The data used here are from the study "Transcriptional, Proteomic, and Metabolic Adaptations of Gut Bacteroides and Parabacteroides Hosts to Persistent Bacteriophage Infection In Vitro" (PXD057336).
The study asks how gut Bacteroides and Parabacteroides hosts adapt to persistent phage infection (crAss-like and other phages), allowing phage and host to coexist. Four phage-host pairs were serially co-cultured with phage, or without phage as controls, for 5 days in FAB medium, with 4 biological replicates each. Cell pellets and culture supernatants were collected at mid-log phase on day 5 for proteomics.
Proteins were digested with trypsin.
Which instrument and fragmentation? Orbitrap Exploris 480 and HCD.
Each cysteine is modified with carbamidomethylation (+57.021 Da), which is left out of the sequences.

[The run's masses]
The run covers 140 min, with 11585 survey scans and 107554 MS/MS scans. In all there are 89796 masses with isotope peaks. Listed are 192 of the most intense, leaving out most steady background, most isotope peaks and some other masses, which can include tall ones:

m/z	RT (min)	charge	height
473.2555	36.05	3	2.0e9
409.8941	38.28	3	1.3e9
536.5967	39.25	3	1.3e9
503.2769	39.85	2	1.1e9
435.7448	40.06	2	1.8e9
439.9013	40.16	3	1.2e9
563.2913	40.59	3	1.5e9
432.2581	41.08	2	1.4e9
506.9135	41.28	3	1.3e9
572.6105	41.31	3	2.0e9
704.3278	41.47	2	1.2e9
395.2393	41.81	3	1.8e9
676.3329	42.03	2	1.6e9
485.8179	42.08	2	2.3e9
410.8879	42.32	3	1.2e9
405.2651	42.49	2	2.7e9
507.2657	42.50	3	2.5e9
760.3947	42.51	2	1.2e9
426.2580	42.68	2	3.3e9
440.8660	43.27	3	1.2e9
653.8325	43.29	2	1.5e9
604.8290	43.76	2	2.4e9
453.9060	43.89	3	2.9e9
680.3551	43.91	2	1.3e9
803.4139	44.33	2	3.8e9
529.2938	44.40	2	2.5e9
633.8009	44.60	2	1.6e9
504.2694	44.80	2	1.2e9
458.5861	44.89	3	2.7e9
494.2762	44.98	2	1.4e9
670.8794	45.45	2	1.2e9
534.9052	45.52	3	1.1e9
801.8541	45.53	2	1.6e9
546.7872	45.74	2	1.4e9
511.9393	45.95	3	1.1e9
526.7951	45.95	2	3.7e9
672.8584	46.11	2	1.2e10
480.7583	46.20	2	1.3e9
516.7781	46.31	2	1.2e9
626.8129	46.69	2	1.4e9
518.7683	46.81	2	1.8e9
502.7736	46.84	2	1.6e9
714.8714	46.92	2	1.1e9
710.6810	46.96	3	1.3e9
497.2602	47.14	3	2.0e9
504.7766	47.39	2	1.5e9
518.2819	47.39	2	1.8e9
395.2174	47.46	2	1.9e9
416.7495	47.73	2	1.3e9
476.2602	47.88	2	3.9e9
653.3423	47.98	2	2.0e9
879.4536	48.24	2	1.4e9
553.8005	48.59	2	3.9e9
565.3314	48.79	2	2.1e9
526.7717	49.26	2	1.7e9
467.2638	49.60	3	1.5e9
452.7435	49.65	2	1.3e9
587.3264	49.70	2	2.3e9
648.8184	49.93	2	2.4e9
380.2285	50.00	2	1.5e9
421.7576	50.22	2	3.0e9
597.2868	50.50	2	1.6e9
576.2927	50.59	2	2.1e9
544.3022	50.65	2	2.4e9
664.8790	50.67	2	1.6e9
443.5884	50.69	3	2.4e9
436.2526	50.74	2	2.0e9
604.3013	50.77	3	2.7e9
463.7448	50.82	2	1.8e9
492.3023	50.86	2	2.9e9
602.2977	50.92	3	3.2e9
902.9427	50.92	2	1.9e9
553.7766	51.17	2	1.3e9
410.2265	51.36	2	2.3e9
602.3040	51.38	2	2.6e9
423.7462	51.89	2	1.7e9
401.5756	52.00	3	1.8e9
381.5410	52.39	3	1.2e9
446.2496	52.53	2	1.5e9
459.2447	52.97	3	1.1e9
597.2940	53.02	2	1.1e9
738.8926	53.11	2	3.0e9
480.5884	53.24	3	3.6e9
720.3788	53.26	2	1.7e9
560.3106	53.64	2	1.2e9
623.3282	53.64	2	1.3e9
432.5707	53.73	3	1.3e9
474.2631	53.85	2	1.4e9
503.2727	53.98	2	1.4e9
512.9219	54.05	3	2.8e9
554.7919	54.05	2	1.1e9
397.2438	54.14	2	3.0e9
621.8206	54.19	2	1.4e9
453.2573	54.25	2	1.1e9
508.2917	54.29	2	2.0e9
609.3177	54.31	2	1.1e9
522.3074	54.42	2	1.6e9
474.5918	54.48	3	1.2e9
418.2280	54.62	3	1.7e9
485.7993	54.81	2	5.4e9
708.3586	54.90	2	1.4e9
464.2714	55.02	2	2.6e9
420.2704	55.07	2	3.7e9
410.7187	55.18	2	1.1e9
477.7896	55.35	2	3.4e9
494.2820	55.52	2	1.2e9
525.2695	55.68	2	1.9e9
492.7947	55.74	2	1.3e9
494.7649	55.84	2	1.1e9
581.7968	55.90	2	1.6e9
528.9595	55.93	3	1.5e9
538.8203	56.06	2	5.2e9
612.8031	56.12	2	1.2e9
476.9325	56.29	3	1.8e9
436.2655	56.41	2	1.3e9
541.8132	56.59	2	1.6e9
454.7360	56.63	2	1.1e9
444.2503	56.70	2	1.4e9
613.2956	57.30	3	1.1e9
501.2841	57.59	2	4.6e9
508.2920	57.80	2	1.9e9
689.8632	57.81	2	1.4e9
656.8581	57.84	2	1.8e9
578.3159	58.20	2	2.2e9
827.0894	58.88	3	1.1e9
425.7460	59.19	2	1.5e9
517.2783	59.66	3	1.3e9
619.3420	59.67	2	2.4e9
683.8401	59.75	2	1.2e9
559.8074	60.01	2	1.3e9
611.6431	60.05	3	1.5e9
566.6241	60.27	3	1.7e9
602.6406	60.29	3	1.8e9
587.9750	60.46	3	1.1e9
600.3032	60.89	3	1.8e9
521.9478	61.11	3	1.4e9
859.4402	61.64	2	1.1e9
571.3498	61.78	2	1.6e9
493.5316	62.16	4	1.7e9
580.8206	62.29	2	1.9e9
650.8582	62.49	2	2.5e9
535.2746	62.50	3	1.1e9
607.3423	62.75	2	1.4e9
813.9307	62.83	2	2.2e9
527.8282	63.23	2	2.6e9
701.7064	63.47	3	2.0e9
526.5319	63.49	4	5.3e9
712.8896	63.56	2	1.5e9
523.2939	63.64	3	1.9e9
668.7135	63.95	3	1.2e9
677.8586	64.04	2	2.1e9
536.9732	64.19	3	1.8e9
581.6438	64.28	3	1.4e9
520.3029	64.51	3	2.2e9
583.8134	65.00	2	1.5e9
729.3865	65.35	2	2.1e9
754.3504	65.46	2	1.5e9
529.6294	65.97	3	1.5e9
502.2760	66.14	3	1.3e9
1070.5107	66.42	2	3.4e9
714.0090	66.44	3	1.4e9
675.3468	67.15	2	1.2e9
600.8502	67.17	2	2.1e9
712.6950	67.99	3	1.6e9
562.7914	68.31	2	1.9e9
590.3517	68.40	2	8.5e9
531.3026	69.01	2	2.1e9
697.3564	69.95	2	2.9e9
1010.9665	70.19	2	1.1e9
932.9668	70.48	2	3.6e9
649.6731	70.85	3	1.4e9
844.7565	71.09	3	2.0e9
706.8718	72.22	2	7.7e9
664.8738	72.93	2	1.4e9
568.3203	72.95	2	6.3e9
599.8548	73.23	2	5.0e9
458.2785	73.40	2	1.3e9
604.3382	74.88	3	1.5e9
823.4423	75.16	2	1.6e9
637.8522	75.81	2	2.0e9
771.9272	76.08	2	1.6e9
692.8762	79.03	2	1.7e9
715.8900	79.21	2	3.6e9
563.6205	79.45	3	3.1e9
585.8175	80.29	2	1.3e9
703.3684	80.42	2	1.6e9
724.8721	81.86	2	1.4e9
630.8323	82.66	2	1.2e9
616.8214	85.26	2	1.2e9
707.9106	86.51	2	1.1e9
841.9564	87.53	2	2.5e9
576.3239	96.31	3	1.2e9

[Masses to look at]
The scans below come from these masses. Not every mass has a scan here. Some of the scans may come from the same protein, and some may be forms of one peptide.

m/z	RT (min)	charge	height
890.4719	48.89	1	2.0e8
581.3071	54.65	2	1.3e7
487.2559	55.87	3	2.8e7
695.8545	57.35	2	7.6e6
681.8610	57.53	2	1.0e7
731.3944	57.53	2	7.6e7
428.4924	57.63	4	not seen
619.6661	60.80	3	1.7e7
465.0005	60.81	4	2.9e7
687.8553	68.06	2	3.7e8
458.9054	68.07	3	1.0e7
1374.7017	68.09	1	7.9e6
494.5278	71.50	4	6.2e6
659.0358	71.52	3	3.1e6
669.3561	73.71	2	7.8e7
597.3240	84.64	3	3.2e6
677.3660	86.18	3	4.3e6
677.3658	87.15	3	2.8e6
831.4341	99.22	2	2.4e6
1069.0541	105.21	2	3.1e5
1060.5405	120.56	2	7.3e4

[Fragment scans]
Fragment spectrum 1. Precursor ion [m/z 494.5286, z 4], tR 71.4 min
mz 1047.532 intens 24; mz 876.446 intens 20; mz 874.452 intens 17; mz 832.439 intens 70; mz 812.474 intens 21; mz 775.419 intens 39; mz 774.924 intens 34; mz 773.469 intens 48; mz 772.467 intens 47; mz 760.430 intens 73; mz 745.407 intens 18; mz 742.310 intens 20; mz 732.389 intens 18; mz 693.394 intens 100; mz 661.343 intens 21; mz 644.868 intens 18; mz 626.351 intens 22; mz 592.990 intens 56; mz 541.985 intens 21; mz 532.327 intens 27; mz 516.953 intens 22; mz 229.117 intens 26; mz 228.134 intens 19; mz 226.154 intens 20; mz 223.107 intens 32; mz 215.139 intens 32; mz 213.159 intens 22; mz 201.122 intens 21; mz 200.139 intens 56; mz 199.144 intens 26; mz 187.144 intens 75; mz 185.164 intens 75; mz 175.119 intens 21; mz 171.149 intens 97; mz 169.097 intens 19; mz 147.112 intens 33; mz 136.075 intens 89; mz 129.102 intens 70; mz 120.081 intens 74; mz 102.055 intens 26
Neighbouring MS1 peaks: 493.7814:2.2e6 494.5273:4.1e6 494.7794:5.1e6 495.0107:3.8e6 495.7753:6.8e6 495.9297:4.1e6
Fragment ions:
175.12	y1+
532.33	y4+
644.87	y10++
693.39	y11++
774.92	y12++
516.95	y12+++
832.44	y13++
592.99	y14+++
199.14	b2+
171.15	a2+
102.06	imm(E)
136.08	imm(Y)
775.42	y12++ isotope
Assignment: VVIDYPKIEEEKMIIR, probability 0.98

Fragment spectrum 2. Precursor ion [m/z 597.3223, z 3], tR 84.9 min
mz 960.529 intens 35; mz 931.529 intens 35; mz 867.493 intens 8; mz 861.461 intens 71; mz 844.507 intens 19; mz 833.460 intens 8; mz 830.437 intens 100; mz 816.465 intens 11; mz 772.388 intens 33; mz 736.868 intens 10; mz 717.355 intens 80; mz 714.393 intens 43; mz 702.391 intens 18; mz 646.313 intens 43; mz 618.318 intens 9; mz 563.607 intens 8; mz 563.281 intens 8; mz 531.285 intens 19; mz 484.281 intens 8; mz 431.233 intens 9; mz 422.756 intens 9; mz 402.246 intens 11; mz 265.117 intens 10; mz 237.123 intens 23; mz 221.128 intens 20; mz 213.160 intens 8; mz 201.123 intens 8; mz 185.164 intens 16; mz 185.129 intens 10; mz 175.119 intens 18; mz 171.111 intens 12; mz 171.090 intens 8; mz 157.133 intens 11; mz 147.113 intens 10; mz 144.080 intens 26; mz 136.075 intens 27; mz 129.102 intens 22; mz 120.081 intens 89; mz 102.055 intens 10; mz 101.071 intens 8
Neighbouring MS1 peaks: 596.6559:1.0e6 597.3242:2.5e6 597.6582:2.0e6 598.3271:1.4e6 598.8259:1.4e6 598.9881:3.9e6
Fragment ions:
175.12	y1+
402.25	y3+
531.29	y4+
646.31	y5+
717.36	y6+
830.44	y7+
714.39	b7+
861.46	b8+
431.23	b8++
960.53	b9+
157.13	internal LA-CO
185.13	internal LA
185.16	internal VL-CO
213.16	internal VL
102.06	imm(E)
120.08	imm(F)
Assignment: KGPVFANFVLADEINR, probability 0.99

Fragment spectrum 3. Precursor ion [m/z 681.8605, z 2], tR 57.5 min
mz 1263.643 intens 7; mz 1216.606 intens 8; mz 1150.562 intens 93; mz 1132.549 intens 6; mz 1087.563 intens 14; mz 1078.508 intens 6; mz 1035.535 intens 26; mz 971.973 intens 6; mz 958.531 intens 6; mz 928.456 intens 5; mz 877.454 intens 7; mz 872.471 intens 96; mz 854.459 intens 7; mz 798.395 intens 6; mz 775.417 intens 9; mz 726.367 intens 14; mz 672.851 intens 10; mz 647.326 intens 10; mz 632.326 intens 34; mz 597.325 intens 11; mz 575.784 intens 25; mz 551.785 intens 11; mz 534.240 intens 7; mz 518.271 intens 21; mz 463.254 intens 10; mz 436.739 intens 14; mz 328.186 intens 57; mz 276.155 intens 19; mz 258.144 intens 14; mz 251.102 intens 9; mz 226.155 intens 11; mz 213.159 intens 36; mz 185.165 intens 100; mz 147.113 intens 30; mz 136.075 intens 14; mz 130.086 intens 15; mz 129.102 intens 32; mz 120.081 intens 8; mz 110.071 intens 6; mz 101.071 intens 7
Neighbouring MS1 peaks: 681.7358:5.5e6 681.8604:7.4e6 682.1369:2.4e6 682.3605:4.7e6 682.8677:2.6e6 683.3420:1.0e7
Fragment ions:
147.11	y1+
276.16	y2+
534.24	y4+
647.33	y5+
775.42	y6+
872.47	y7+
436.74	y7++
1035.54	y8+
518.27	y8++
1150.56	y9+
575.78	y9++
1263.64	y10+
632.33	y10++
213.16	b2+
328.19	b3+
958.53	b8+
1087.56	b9+
1216.61	b10+
129.10	y1-H2O+
130.09	y1-NH3+
258.14	y2-H2O+
854.46	y7-H2O+
1132.55	y9-H2O+
185.17	a2+
672.85	precursor-H2O++
226.16	internal PK
597.33	internal PKIEE
726.37	internal PKIEEE
136.08	imm(Y)
Assignment: VIDYPKIEEEK, probability 0.85 / VIDYPKLEEEK, probability 0.10

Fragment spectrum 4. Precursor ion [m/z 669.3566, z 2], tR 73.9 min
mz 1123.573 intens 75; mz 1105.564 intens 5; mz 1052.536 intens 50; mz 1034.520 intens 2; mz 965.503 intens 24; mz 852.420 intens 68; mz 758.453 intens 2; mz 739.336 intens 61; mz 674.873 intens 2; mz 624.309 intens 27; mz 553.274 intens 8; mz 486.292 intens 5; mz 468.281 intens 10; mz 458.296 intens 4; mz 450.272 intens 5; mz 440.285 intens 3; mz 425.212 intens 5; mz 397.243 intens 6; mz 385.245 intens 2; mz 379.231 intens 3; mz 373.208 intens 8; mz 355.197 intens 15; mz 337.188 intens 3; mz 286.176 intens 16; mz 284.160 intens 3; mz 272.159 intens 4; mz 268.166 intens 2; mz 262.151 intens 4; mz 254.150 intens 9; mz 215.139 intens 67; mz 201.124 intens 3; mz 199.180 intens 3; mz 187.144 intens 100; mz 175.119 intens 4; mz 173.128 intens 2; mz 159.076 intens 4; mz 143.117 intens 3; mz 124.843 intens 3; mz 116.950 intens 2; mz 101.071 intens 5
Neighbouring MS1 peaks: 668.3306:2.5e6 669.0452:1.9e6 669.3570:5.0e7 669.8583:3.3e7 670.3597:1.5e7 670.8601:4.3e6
Fragment ions:
175.12	y1+
262.15	y2+
425.21	y3+
553.27	y4+
624.31	y5+
739.34	y6+
852.42	y7+
965.50	y8+
1052.54	y9+
1123.57	y10+
215.14	b2+
286.18	b3+
373.21	b4+
486.29	b5+
1034.52	y9-H2O+
1105.56	y10-H2O+
268.17	b3-H2O+
355.20	b4-H2O+
468.28	b5-H2O+
187.14	a2+
458.30	a5+
159.08	internal AS
173.13	internal SL-CO
201.12	internal SL
254.15	internal LAS-H2O
272.16	internal LAS
385.25	internal LASL
101.07	imm(Q)
Assignment: TLASLIDAQYSR, probability 0.99

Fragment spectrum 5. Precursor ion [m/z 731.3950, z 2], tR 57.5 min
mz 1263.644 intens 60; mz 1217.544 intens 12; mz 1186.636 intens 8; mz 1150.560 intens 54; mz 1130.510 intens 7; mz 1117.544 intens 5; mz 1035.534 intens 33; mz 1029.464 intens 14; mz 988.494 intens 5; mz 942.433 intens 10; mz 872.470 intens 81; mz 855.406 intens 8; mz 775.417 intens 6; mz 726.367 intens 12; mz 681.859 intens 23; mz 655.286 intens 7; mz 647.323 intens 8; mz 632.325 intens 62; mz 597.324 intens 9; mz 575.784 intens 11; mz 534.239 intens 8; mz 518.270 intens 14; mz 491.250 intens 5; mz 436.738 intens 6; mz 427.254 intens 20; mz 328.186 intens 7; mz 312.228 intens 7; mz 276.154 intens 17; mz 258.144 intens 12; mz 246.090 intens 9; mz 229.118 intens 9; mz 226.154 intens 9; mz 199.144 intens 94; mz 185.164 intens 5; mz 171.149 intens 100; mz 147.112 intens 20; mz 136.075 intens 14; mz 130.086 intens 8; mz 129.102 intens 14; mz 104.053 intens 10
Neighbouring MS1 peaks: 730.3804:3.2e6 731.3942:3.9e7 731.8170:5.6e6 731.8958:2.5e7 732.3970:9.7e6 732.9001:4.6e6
Fragment ions:
147.11	y1+
276.15	y2+
534.24	y4+
647.32	y5+
775.42	y6+
872.47	y7+
436.74	y7++
1035.53	y8+
518.27	y8++
1150.56	y9+
575.78	y9++
1263.64	y10+
632.33	y10++
681.86	y11++
199.14	b2+
312.23	b3+
427.25	b4+
1186.64	b10+
129.10	y1-H2O+
130.09	y1-NH3+
258.14	y2-H2O+
171.15	a2+
226.15	internal PK
229.12	internal ID
328.19	internal VID
491.25	internal VIDY
597.32	internal PKLEE
726.37	internal PKLEEE
136.08	imm(Y)
Assignment: VVIDYPKLEEEK, probability 0.50 / VVIDYPKIEEEK, probability 0.50

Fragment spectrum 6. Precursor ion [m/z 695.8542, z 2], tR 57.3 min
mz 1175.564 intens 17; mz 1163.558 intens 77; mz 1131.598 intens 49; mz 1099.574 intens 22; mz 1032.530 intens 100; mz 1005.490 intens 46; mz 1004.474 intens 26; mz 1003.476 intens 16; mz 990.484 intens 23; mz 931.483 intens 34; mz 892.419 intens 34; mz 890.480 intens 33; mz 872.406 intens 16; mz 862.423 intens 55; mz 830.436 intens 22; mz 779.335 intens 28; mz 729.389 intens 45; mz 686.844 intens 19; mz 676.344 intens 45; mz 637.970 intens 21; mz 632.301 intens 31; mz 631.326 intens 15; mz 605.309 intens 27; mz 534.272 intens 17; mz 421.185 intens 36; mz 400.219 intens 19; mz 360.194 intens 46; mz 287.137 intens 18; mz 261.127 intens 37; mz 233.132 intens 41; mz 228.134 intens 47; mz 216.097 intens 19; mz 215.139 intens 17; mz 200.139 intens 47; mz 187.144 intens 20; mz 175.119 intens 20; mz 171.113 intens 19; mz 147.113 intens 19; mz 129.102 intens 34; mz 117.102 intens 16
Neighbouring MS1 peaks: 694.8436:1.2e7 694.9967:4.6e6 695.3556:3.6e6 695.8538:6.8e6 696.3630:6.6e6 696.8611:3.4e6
Fragment ions:
175.12	y1+
779.34	y6+
892.42	y7+
228.13	b2+
287.14	y2-NH3+
1099.57	y10-CH4SO+
200.14	a2+
686.84	precursor-H2O++
Assignment: VQSALLEAM(+15.99)QER, probability 0.90
Looks chimeric with: LTNAQWAAICNK, charge 2, m/z 695.35; its peaks: y1+ 147.11, b2+ 215.14, b4+ 400.22, y3+ 421.19, y4+ 534.27, y5+ 605.31, y6+ 676.34, y7+ 862.42, y8+ 990.48, y10+ 1175.56

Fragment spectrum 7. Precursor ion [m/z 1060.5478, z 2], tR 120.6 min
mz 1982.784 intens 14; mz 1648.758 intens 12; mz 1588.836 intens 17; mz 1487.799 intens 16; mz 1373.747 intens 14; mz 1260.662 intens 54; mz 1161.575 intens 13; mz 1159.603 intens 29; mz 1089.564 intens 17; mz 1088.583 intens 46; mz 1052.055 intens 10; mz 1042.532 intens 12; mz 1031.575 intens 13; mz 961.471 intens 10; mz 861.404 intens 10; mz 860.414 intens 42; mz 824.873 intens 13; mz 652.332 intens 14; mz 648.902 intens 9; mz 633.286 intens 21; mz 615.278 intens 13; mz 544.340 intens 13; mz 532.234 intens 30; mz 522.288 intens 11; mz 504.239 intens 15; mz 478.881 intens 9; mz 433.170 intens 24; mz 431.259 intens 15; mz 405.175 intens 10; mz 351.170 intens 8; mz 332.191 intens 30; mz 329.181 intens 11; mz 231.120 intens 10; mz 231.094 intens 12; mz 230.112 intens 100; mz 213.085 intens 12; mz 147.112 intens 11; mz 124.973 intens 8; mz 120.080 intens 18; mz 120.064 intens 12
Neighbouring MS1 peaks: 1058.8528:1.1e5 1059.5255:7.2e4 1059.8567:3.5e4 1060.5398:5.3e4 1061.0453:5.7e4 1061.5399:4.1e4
Fragment ions:
147.11	y1+
332.19	y3+
431.26	y4+
544.34	y5+
1031.58	y9+
1088.58	y10+
1159.60	y11+
1260.66	y12+
1373.75	y13+
1487.80	y14+
1588.84	y15+
433.17	b4+
532.23	b5+
633.29	b6+
860.41	b8+
961.47	b9+
615.28	b6-H2O+
405.18	a4+
230.11	internal TAG
329.18	internal TNL
120.08	imm(F)
Assignment: (-17.03)-QSSFVTNLTAGMDQIIVGQK, probability 0.90

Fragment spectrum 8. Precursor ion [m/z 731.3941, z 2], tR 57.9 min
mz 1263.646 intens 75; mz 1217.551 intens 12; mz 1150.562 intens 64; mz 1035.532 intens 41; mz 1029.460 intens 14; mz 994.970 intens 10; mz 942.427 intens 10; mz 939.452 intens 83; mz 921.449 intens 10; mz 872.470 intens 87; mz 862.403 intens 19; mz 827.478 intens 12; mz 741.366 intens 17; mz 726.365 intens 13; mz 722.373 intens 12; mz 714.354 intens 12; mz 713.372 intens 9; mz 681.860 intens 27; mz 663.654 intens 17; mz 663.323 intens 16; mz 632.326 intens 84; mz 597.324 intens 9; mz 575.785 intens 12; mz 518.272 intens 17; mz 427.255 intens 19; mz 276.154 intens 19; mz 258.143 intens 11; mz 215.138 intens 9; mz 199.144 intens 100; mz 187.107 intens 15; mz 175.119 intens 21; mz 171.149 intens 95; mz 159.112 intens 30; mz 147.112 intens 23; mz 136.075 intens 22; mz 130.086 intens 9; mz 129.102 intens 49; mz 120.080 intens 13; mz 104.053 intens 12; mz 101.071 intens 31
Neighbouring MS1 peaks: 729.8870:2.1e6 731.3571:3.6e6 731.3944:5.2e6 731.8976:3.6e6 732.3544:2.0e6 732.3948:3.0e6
Fragment ions:
147.11	y1+
276.15	y2+
872.47	y7+
1035.53	y8+
518.27	y8++
1150.56	y9+
575.79	y9++
1263.65	y10+
632.33	y10++
681.86	y11++
199.14	b2+
427.26	b4+
129.10	y1-H2O+
130.09	y1-NH3+
258.14	y2-H2O+
171.15	a2+
597.32	internal PKLEE
726.37	internal PKLEEE
136.08	imm(Y)
Assignment: VVIDYPKLEEEK, probability 0.50 / VVIDYPKIEEEK, probability 0.50

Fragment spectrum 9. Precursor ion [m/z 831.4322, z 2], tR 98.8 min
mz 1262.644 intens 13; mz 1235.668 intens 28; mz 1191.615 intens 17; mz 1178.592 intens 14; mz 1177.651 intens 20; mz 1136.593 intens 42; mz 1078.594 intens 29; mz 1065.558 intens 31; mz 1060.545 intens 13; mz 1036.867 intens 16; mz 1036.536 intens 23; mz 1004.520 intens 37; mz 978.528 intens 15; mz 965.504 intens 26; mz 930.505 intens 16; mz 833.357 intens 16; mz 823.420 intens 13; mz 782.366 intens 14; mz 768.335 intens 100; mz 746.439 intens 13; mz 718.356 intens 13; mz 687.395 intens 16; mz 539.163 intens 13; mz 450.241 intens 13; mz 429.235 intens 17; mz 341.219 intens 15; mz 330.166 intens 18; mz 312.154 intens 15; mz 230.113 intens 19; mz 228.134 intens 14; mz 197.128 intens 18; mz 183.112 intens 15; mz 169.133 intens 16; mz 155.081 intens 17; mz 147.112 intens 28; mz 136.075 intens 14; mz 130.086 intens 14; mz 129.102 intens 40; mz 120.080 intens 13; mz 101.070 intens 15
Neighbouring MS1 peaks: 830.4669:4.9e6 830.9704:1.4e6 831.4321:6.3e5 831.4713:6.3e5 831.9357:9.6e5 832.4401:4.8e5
Fragment ions:
155.08	b2+
120.08	imm(F)
Assignment: GPVFANFVLADEINR, probability 0.50 / KYEASVQYLYKNR, probability 0.15 / other, probability 0.35

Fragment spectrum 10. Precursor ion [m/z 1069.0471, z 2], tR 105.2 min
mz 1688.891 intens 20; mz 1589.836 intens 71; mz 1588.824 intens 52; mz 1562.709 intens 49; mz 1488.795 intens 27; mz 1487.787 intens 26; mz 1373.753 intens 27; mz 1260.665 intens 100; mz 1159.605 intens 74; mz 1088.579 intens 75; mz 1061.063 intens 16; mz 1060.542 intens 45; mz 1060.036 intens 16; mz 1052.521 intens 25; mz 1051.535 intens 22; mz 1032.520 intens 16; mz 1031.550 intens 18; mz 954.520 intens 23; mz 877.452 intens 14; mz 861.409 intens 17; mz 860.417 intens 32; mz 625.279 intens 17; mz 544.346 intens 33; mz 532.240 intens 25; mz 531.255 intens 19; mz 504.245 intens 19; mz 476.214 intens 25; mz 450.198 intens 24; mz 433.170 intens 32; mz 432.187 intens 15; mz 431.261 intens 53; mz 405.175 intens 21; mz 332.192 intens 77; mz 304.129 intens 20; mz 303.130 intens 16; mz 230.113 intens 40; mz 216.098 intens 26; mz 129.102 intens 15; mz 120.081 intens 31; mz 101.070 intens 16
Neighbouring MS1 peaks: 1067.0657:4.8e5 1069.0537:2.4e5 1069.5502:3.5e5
Against scan 7, this peptide measures about 17.00 Da heavier. Recurring here: scan 7's y4+, y5+, y10+, y11+, y12+, y13+, y14+ and y15+.
Fragment ions:
332.19	y3+
431.26	y4+
544.35	y5+
1031.55	y9+
1088.58	y10+
1159.61	y11+
1260.67	y12+
1373.75	y13+
1487.79	y14+
1588.82	y15+
216.10	b2+
303.13	b3+
450.20	b4+
877.45	b8+
129.10	y1-H2O+
432.19	b4-H2O+
433.17	b4-NH3+
531.26	b5-H2O+
532.24	b5-NH3+
860.42	b8-NH3+
101.07	a1+
1060.04	precursor-H2O++
1060.54	precursor-NH3++
230.11	internal TAG
120.08	imm(F)
1488.80	y14+ isotope
1589.84	y15+ isotope
Assignment: QSSFVTNLTAGMDQIIVGQK, probability 0.99

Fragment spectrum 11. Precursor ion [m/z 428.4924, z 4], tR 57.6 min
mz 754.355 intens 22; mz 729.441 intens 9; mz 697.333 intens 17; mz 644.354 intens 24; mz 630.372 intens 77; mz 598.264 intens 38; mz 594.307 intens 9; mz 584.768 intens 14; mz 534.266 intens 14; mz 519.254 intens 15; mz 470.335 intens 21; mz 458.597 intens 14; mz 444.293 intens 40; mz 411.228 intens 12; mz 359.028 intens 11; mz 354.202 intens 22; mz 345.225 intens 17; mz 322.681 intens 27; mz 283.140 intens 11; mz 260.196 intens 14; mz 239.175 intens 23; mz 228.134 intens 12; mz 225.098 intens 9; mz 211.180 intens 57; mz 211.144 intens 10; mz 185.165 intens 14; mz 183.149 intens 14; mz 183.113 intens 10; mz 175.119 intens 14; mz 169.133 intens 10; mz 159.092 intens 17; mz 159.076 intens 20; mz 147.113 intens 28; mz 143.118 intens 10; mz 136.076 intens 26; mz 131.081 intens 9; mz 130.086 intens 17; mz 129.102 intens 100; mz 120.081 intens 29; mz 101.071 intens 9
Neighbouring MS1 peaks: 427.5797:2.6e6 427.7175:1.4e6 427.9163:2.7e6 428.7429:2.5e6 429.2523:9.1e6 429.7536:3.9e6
Fragment ions:
147.11	y1+
260.20	y2+
470.34	y4+
129.10	y1-H2O+
130.09	y1-NH3+
225.10	b2-H2O+
101.07	a1+
120.08	imm(F)
Assignment: QNIN(-17.03)GDKFNVKPILK, probability 0.15 / QNINGDKFN(-17.03)VKPILK, probability 0.15 / other, probability 0.70

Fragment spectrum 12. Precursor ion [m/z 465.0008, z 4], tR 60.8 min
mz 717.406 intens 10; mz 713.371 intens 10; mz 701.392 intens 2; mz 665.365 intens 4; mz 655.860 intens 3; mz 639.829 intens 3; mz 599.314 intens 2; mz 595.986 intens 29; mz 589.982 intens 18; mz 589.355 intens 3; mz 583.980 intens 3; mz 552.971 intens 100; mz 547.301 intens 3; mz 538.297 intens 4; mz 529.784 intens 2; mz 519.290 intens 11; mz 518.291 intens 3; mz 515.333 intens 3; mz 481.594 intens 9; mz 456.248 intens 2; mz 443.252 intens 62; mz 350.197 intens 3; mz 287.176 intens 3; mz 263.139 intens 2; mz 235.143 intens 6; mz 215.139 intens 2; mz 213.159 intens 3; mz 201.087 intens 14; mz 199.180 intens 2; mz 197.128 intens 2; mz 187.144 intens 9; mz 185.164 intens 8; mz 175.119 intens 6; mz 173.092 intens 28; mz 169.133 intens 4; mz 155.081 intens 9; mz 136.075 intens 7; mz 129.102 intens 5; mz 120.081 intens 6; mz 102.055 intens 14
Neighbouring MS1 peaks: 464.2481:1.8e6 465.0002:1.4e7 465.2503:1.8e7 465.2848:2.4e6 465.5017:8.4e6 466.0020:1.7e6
Fragment ions:
175.12	y1+
287.18	y4++
529.78	y8++
443.25	y10+++
481.59	y11+++
519.29	y12+++
552.97	y13+++
595.99	y14+++
201.09	b2+
599.31	y9-NH3++
655.86	y10-NH3++
713.37	y11-NH3++
173.09	a2+
187.14	internal TI-CO
197.13	internal TI-H2O
215.14	internal TI
102.06	imm(E)
Assignment: AETIDIRELNERIER, probability 0.90

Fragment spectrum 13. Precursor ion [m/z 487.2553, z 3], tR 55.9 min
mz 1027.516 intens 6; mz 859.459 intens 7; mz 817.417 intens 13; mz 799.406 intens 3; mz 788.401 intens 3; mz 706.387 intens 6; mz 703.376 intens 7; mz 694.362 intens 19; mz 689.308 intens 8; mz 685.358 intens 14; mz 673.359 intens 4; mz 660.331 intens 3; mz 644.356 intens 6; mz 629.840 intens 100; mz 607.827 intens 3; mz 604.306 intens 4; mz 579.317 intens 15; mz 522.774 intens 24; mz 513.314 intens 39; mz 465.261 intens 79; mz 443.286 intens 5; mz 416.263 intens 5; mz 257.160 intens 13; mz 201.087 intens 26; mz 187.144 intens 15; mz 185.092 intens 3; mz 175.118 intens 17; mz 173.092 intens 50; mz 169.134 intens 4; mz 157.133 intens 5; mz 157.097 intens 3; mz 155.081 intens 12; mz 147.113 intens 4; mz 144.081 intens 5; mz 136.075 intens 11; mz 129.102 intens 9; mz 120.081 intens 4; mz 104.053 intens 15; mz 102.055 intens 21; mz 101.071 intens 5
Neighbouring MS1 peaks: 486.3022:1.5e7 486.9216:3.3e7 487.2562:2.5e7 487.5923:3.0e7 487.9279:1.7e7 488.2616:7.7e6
Fragment ions:
175.12	y1+
660.33	y5+
465.26	y7++
522.77	y8++
579.32	y9++
629.84	y10++
694.36	y11++
201.09	b2+
799.41	y6-NH3+
1027.52	y8-NH3+
685.36	y11-H2O++
173.09	a2+
102.06	imm(E)
Assignment: AETIDIRELNER with an M+1 precursor, probability 0.99

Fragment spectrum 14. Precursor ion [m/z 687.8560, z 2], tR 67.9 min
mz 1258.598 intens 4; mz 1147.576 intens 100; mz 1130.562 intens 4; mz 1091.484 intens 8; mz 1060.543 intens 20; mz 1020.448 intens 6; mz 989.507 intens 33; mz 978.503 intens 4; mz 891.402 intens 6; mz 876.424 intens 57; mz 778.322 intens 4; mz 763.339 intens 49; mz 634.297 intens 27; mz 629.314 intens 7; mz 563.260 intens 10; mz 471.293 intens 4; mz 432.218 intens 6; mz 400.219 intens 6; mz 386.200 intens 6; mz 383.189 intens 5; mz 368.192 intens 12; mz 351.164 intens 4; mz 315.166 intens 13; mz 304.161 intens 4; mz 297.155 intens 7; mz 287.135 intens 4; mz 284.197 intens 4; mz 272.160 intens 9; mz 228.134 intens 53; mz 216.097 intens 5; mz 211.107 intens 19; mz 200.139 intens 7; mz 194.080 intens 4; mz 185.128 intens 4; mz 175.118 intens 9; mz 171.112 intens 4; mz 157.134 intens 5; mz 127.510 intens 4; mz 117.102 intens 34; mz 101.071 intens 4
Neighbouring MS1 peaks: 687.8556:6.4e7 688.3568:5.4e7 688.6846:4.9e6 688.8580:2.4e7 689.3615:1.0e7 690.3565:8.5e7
Relative to scan 6, the neutral mass is about 16.00 Da lighter. The peaks in common include that scan's b2+ and y1+. Shifted by that mass: that scan's y6+ to 763.34, y7+ to 876.42.
Fragment ions:
175.12	y1+
304.16	y2+
432.22	y3+
563.26	y4+
634.30	y5+
763.34	y6+
876.42	y7+
989.51	y8+
1060.54	y9+
1147.58	y10+
228.13	b2+
315.17	b3+
386.20	b4+
287.14	y2-NH3+
1258.60	y11-NH3+
629.31	y11-H2O++
211.11	b2-NH3+
297.16	b3-H2O+
368.19	b4-H2O+
200.14	a2+
157.13	internal AL-CO
185.13	internal AL
216.10	internal QS
272.16	internal SAL
400.22	internal QSAL
101.07	imm(Q)
Assignment: VQSALLEAMQER, probability 0.99

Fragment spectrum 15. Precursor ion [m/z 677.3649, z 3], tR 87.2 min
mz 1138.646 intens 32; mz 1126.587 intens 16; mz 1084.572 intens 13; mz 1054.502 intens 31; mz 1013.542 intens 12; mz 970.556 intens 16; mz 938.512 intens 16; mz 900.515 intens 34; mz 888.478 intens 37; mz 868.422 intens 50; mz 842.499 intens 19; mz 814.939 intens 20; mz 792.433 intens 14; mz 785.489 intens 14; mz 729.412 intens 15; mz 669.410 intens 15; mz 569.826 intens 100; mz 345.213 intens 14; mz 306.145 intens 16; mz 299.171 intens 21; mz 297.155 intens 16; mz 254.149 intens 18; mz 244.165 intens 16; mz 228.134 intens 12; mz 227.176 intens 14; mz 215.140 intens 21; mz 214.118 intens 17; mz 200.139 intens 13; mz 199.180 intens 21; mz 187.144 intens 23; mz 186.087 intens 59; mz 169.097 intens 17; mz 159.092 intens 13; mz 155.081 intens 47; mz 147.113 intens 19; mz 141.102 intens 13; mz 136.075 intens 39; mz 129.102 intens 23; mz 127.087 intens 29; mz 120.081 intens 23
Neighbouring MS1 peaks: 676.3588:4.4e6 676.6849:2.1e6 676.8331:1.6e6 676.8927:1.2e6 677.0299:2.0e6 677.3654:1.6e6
Fragment ions:
147.11	y1+
1013.54	y9+
1084.57	y10+
814.94	y15++
888.48	y16++
155.08	b2+
254.15	b3+
129.10	y1-H2O+
200.14	y2-H2O+
127.09	a2+
120.08	imm(F)
Assignment: GPVFANFVLADEINRAPAK with an M+1 precursor, probability 0.90

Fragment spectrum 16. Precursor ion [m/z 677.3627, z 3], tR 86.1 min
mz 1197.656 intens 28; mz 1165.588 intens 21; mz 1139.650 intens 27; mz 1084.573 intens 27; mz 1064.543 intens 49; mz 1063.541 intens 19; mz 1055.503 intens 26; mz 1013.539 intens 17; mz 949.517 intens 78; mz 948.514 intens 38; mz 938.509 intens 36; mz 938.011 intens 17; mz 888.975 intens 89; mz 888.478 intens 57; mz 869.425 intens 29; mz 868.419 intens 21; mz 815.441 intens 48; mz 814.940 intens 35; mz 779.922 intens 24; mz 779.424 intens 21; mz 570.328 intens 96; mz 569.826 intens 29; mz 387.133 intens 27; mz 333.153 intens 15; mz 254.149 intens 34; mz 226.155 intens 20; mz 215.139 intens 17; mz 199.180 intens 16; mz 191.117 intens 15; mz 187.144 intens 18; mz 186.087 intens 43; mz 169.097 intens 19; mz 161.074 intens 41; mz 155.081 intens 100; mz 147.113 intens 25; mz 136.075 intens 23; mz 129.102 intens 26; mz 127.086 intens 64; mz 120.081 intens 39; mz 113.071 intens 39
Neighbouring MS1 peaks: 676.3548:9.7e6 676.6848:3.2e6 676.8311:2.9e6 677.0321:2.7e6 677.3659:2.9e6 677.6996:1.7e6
Fragment ions:
147.11	y1+
1013.54	y9+
1084.57	y10+
1197.66	y11+
779.42	y14++
814.94	y15++
888.48	y16++
938.01	y17++
155.08	b2+
254.15	b3+
129.10	y1-H2O+
127.09	a2+
226.16	a3+
333.15	internal FAN
120.08	imm(F)
779.92	y14++ isotope
815.44	y15++ isotope
888.98	y16++ isotope
938.51	y17++ isotope
Assignment: GPVFANFVLADEINRAPAK with an M+1 precursor, probability 0.75 / GPVFAN(+0.98)FVLADEINRAPAK, probability 0.10 / other, probability 0.15

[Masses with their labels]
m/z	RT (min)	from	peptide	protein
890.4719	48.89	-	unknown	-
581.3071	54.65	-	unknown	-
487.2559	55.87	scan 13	AETIDIRELNER with an M+1 precursor	ATPase (A0A3E4L0T1)
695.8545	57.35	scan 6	VQSALLEAM(+15.99)QER	ATPase (A0A3E4L0T1)
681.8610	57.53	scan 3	VIDYPKIEEEK	ATPase (A0A3E4L0T1)
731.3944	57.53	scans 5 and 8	VVIDYPKLEEEK (I or L uncertain)	ATPase (A0A3E4L0T1)
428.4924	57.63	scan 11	QNIN(-17.03)GDKFNVKPILK (only a guess)	ATPase (A0A3E4L0T1), if the peptide is right
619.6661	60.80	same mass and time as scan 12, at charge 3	AETIDIRELNERIER	ATPase (A0A3E4L0T1)
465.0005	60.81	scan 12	AETIDIRELNERIER	ATPase (A0A3E4L0T1)
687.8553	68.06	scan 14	VQSALLEAMQER	ATPase (A0A3E4L0T1)
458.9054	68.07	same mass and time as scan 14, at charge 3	VQSALLEAMQER	ATPase (A0A3E4L0T1)
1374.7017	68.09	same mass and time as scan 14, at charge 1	VQSALLEAMQER	ATPase (A0A3E4L0T1)
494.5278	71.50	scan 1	VVIDYPKIEEEKMIIR	ATPase (A0A3E4L0T1)
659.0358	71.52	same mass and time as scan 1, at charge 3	VVIDYPKIEEEKMIIR	ATPase (A0A3E4L0T1)
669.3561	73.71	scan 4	TLASLIDAQYSR	ATPase (A0A3E4L0T1)
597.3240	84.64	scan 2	KGPVFANFVLADEINR	ATPase (A0A3E4L0T1)
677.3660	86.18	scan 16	GPVFANFVLADEINRAPAK with an M+1 precursor (uncertain)	ATPase (A0A3E4L0T1)
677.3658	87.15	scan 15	GPVFANFVLADEINRAPAK with an M+1 precursor	ATPase (A0A3E4L0T1)
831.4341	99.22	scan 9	GPVFANFVLADEINR (uncertain)	ATPase (A0A3E4L0T1), if the peptide is right
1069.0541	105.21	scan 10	QSSFVTNLTAGMDQIIVGQK	ATPase (A0A3E4L0T1)
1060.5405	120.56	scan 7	(-17.03)-QSSFVTNLTAGMDQIIVGQK	ATPase (A0A3E4L0T1)

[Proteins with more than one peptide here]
- Scans 1, 2, 3, 4, 5, 6, 7, 8, 10, 12, 13, 14, 15 and 16: 10 peptides of ATPase (DWX27_05525, A0A3E4L0T1, Bacteroides intestinalis). These scans cover residues 2-36, 68-79, 108-139 and 183-198 of its 331 residues. Scans 9 and 11 may belong here too.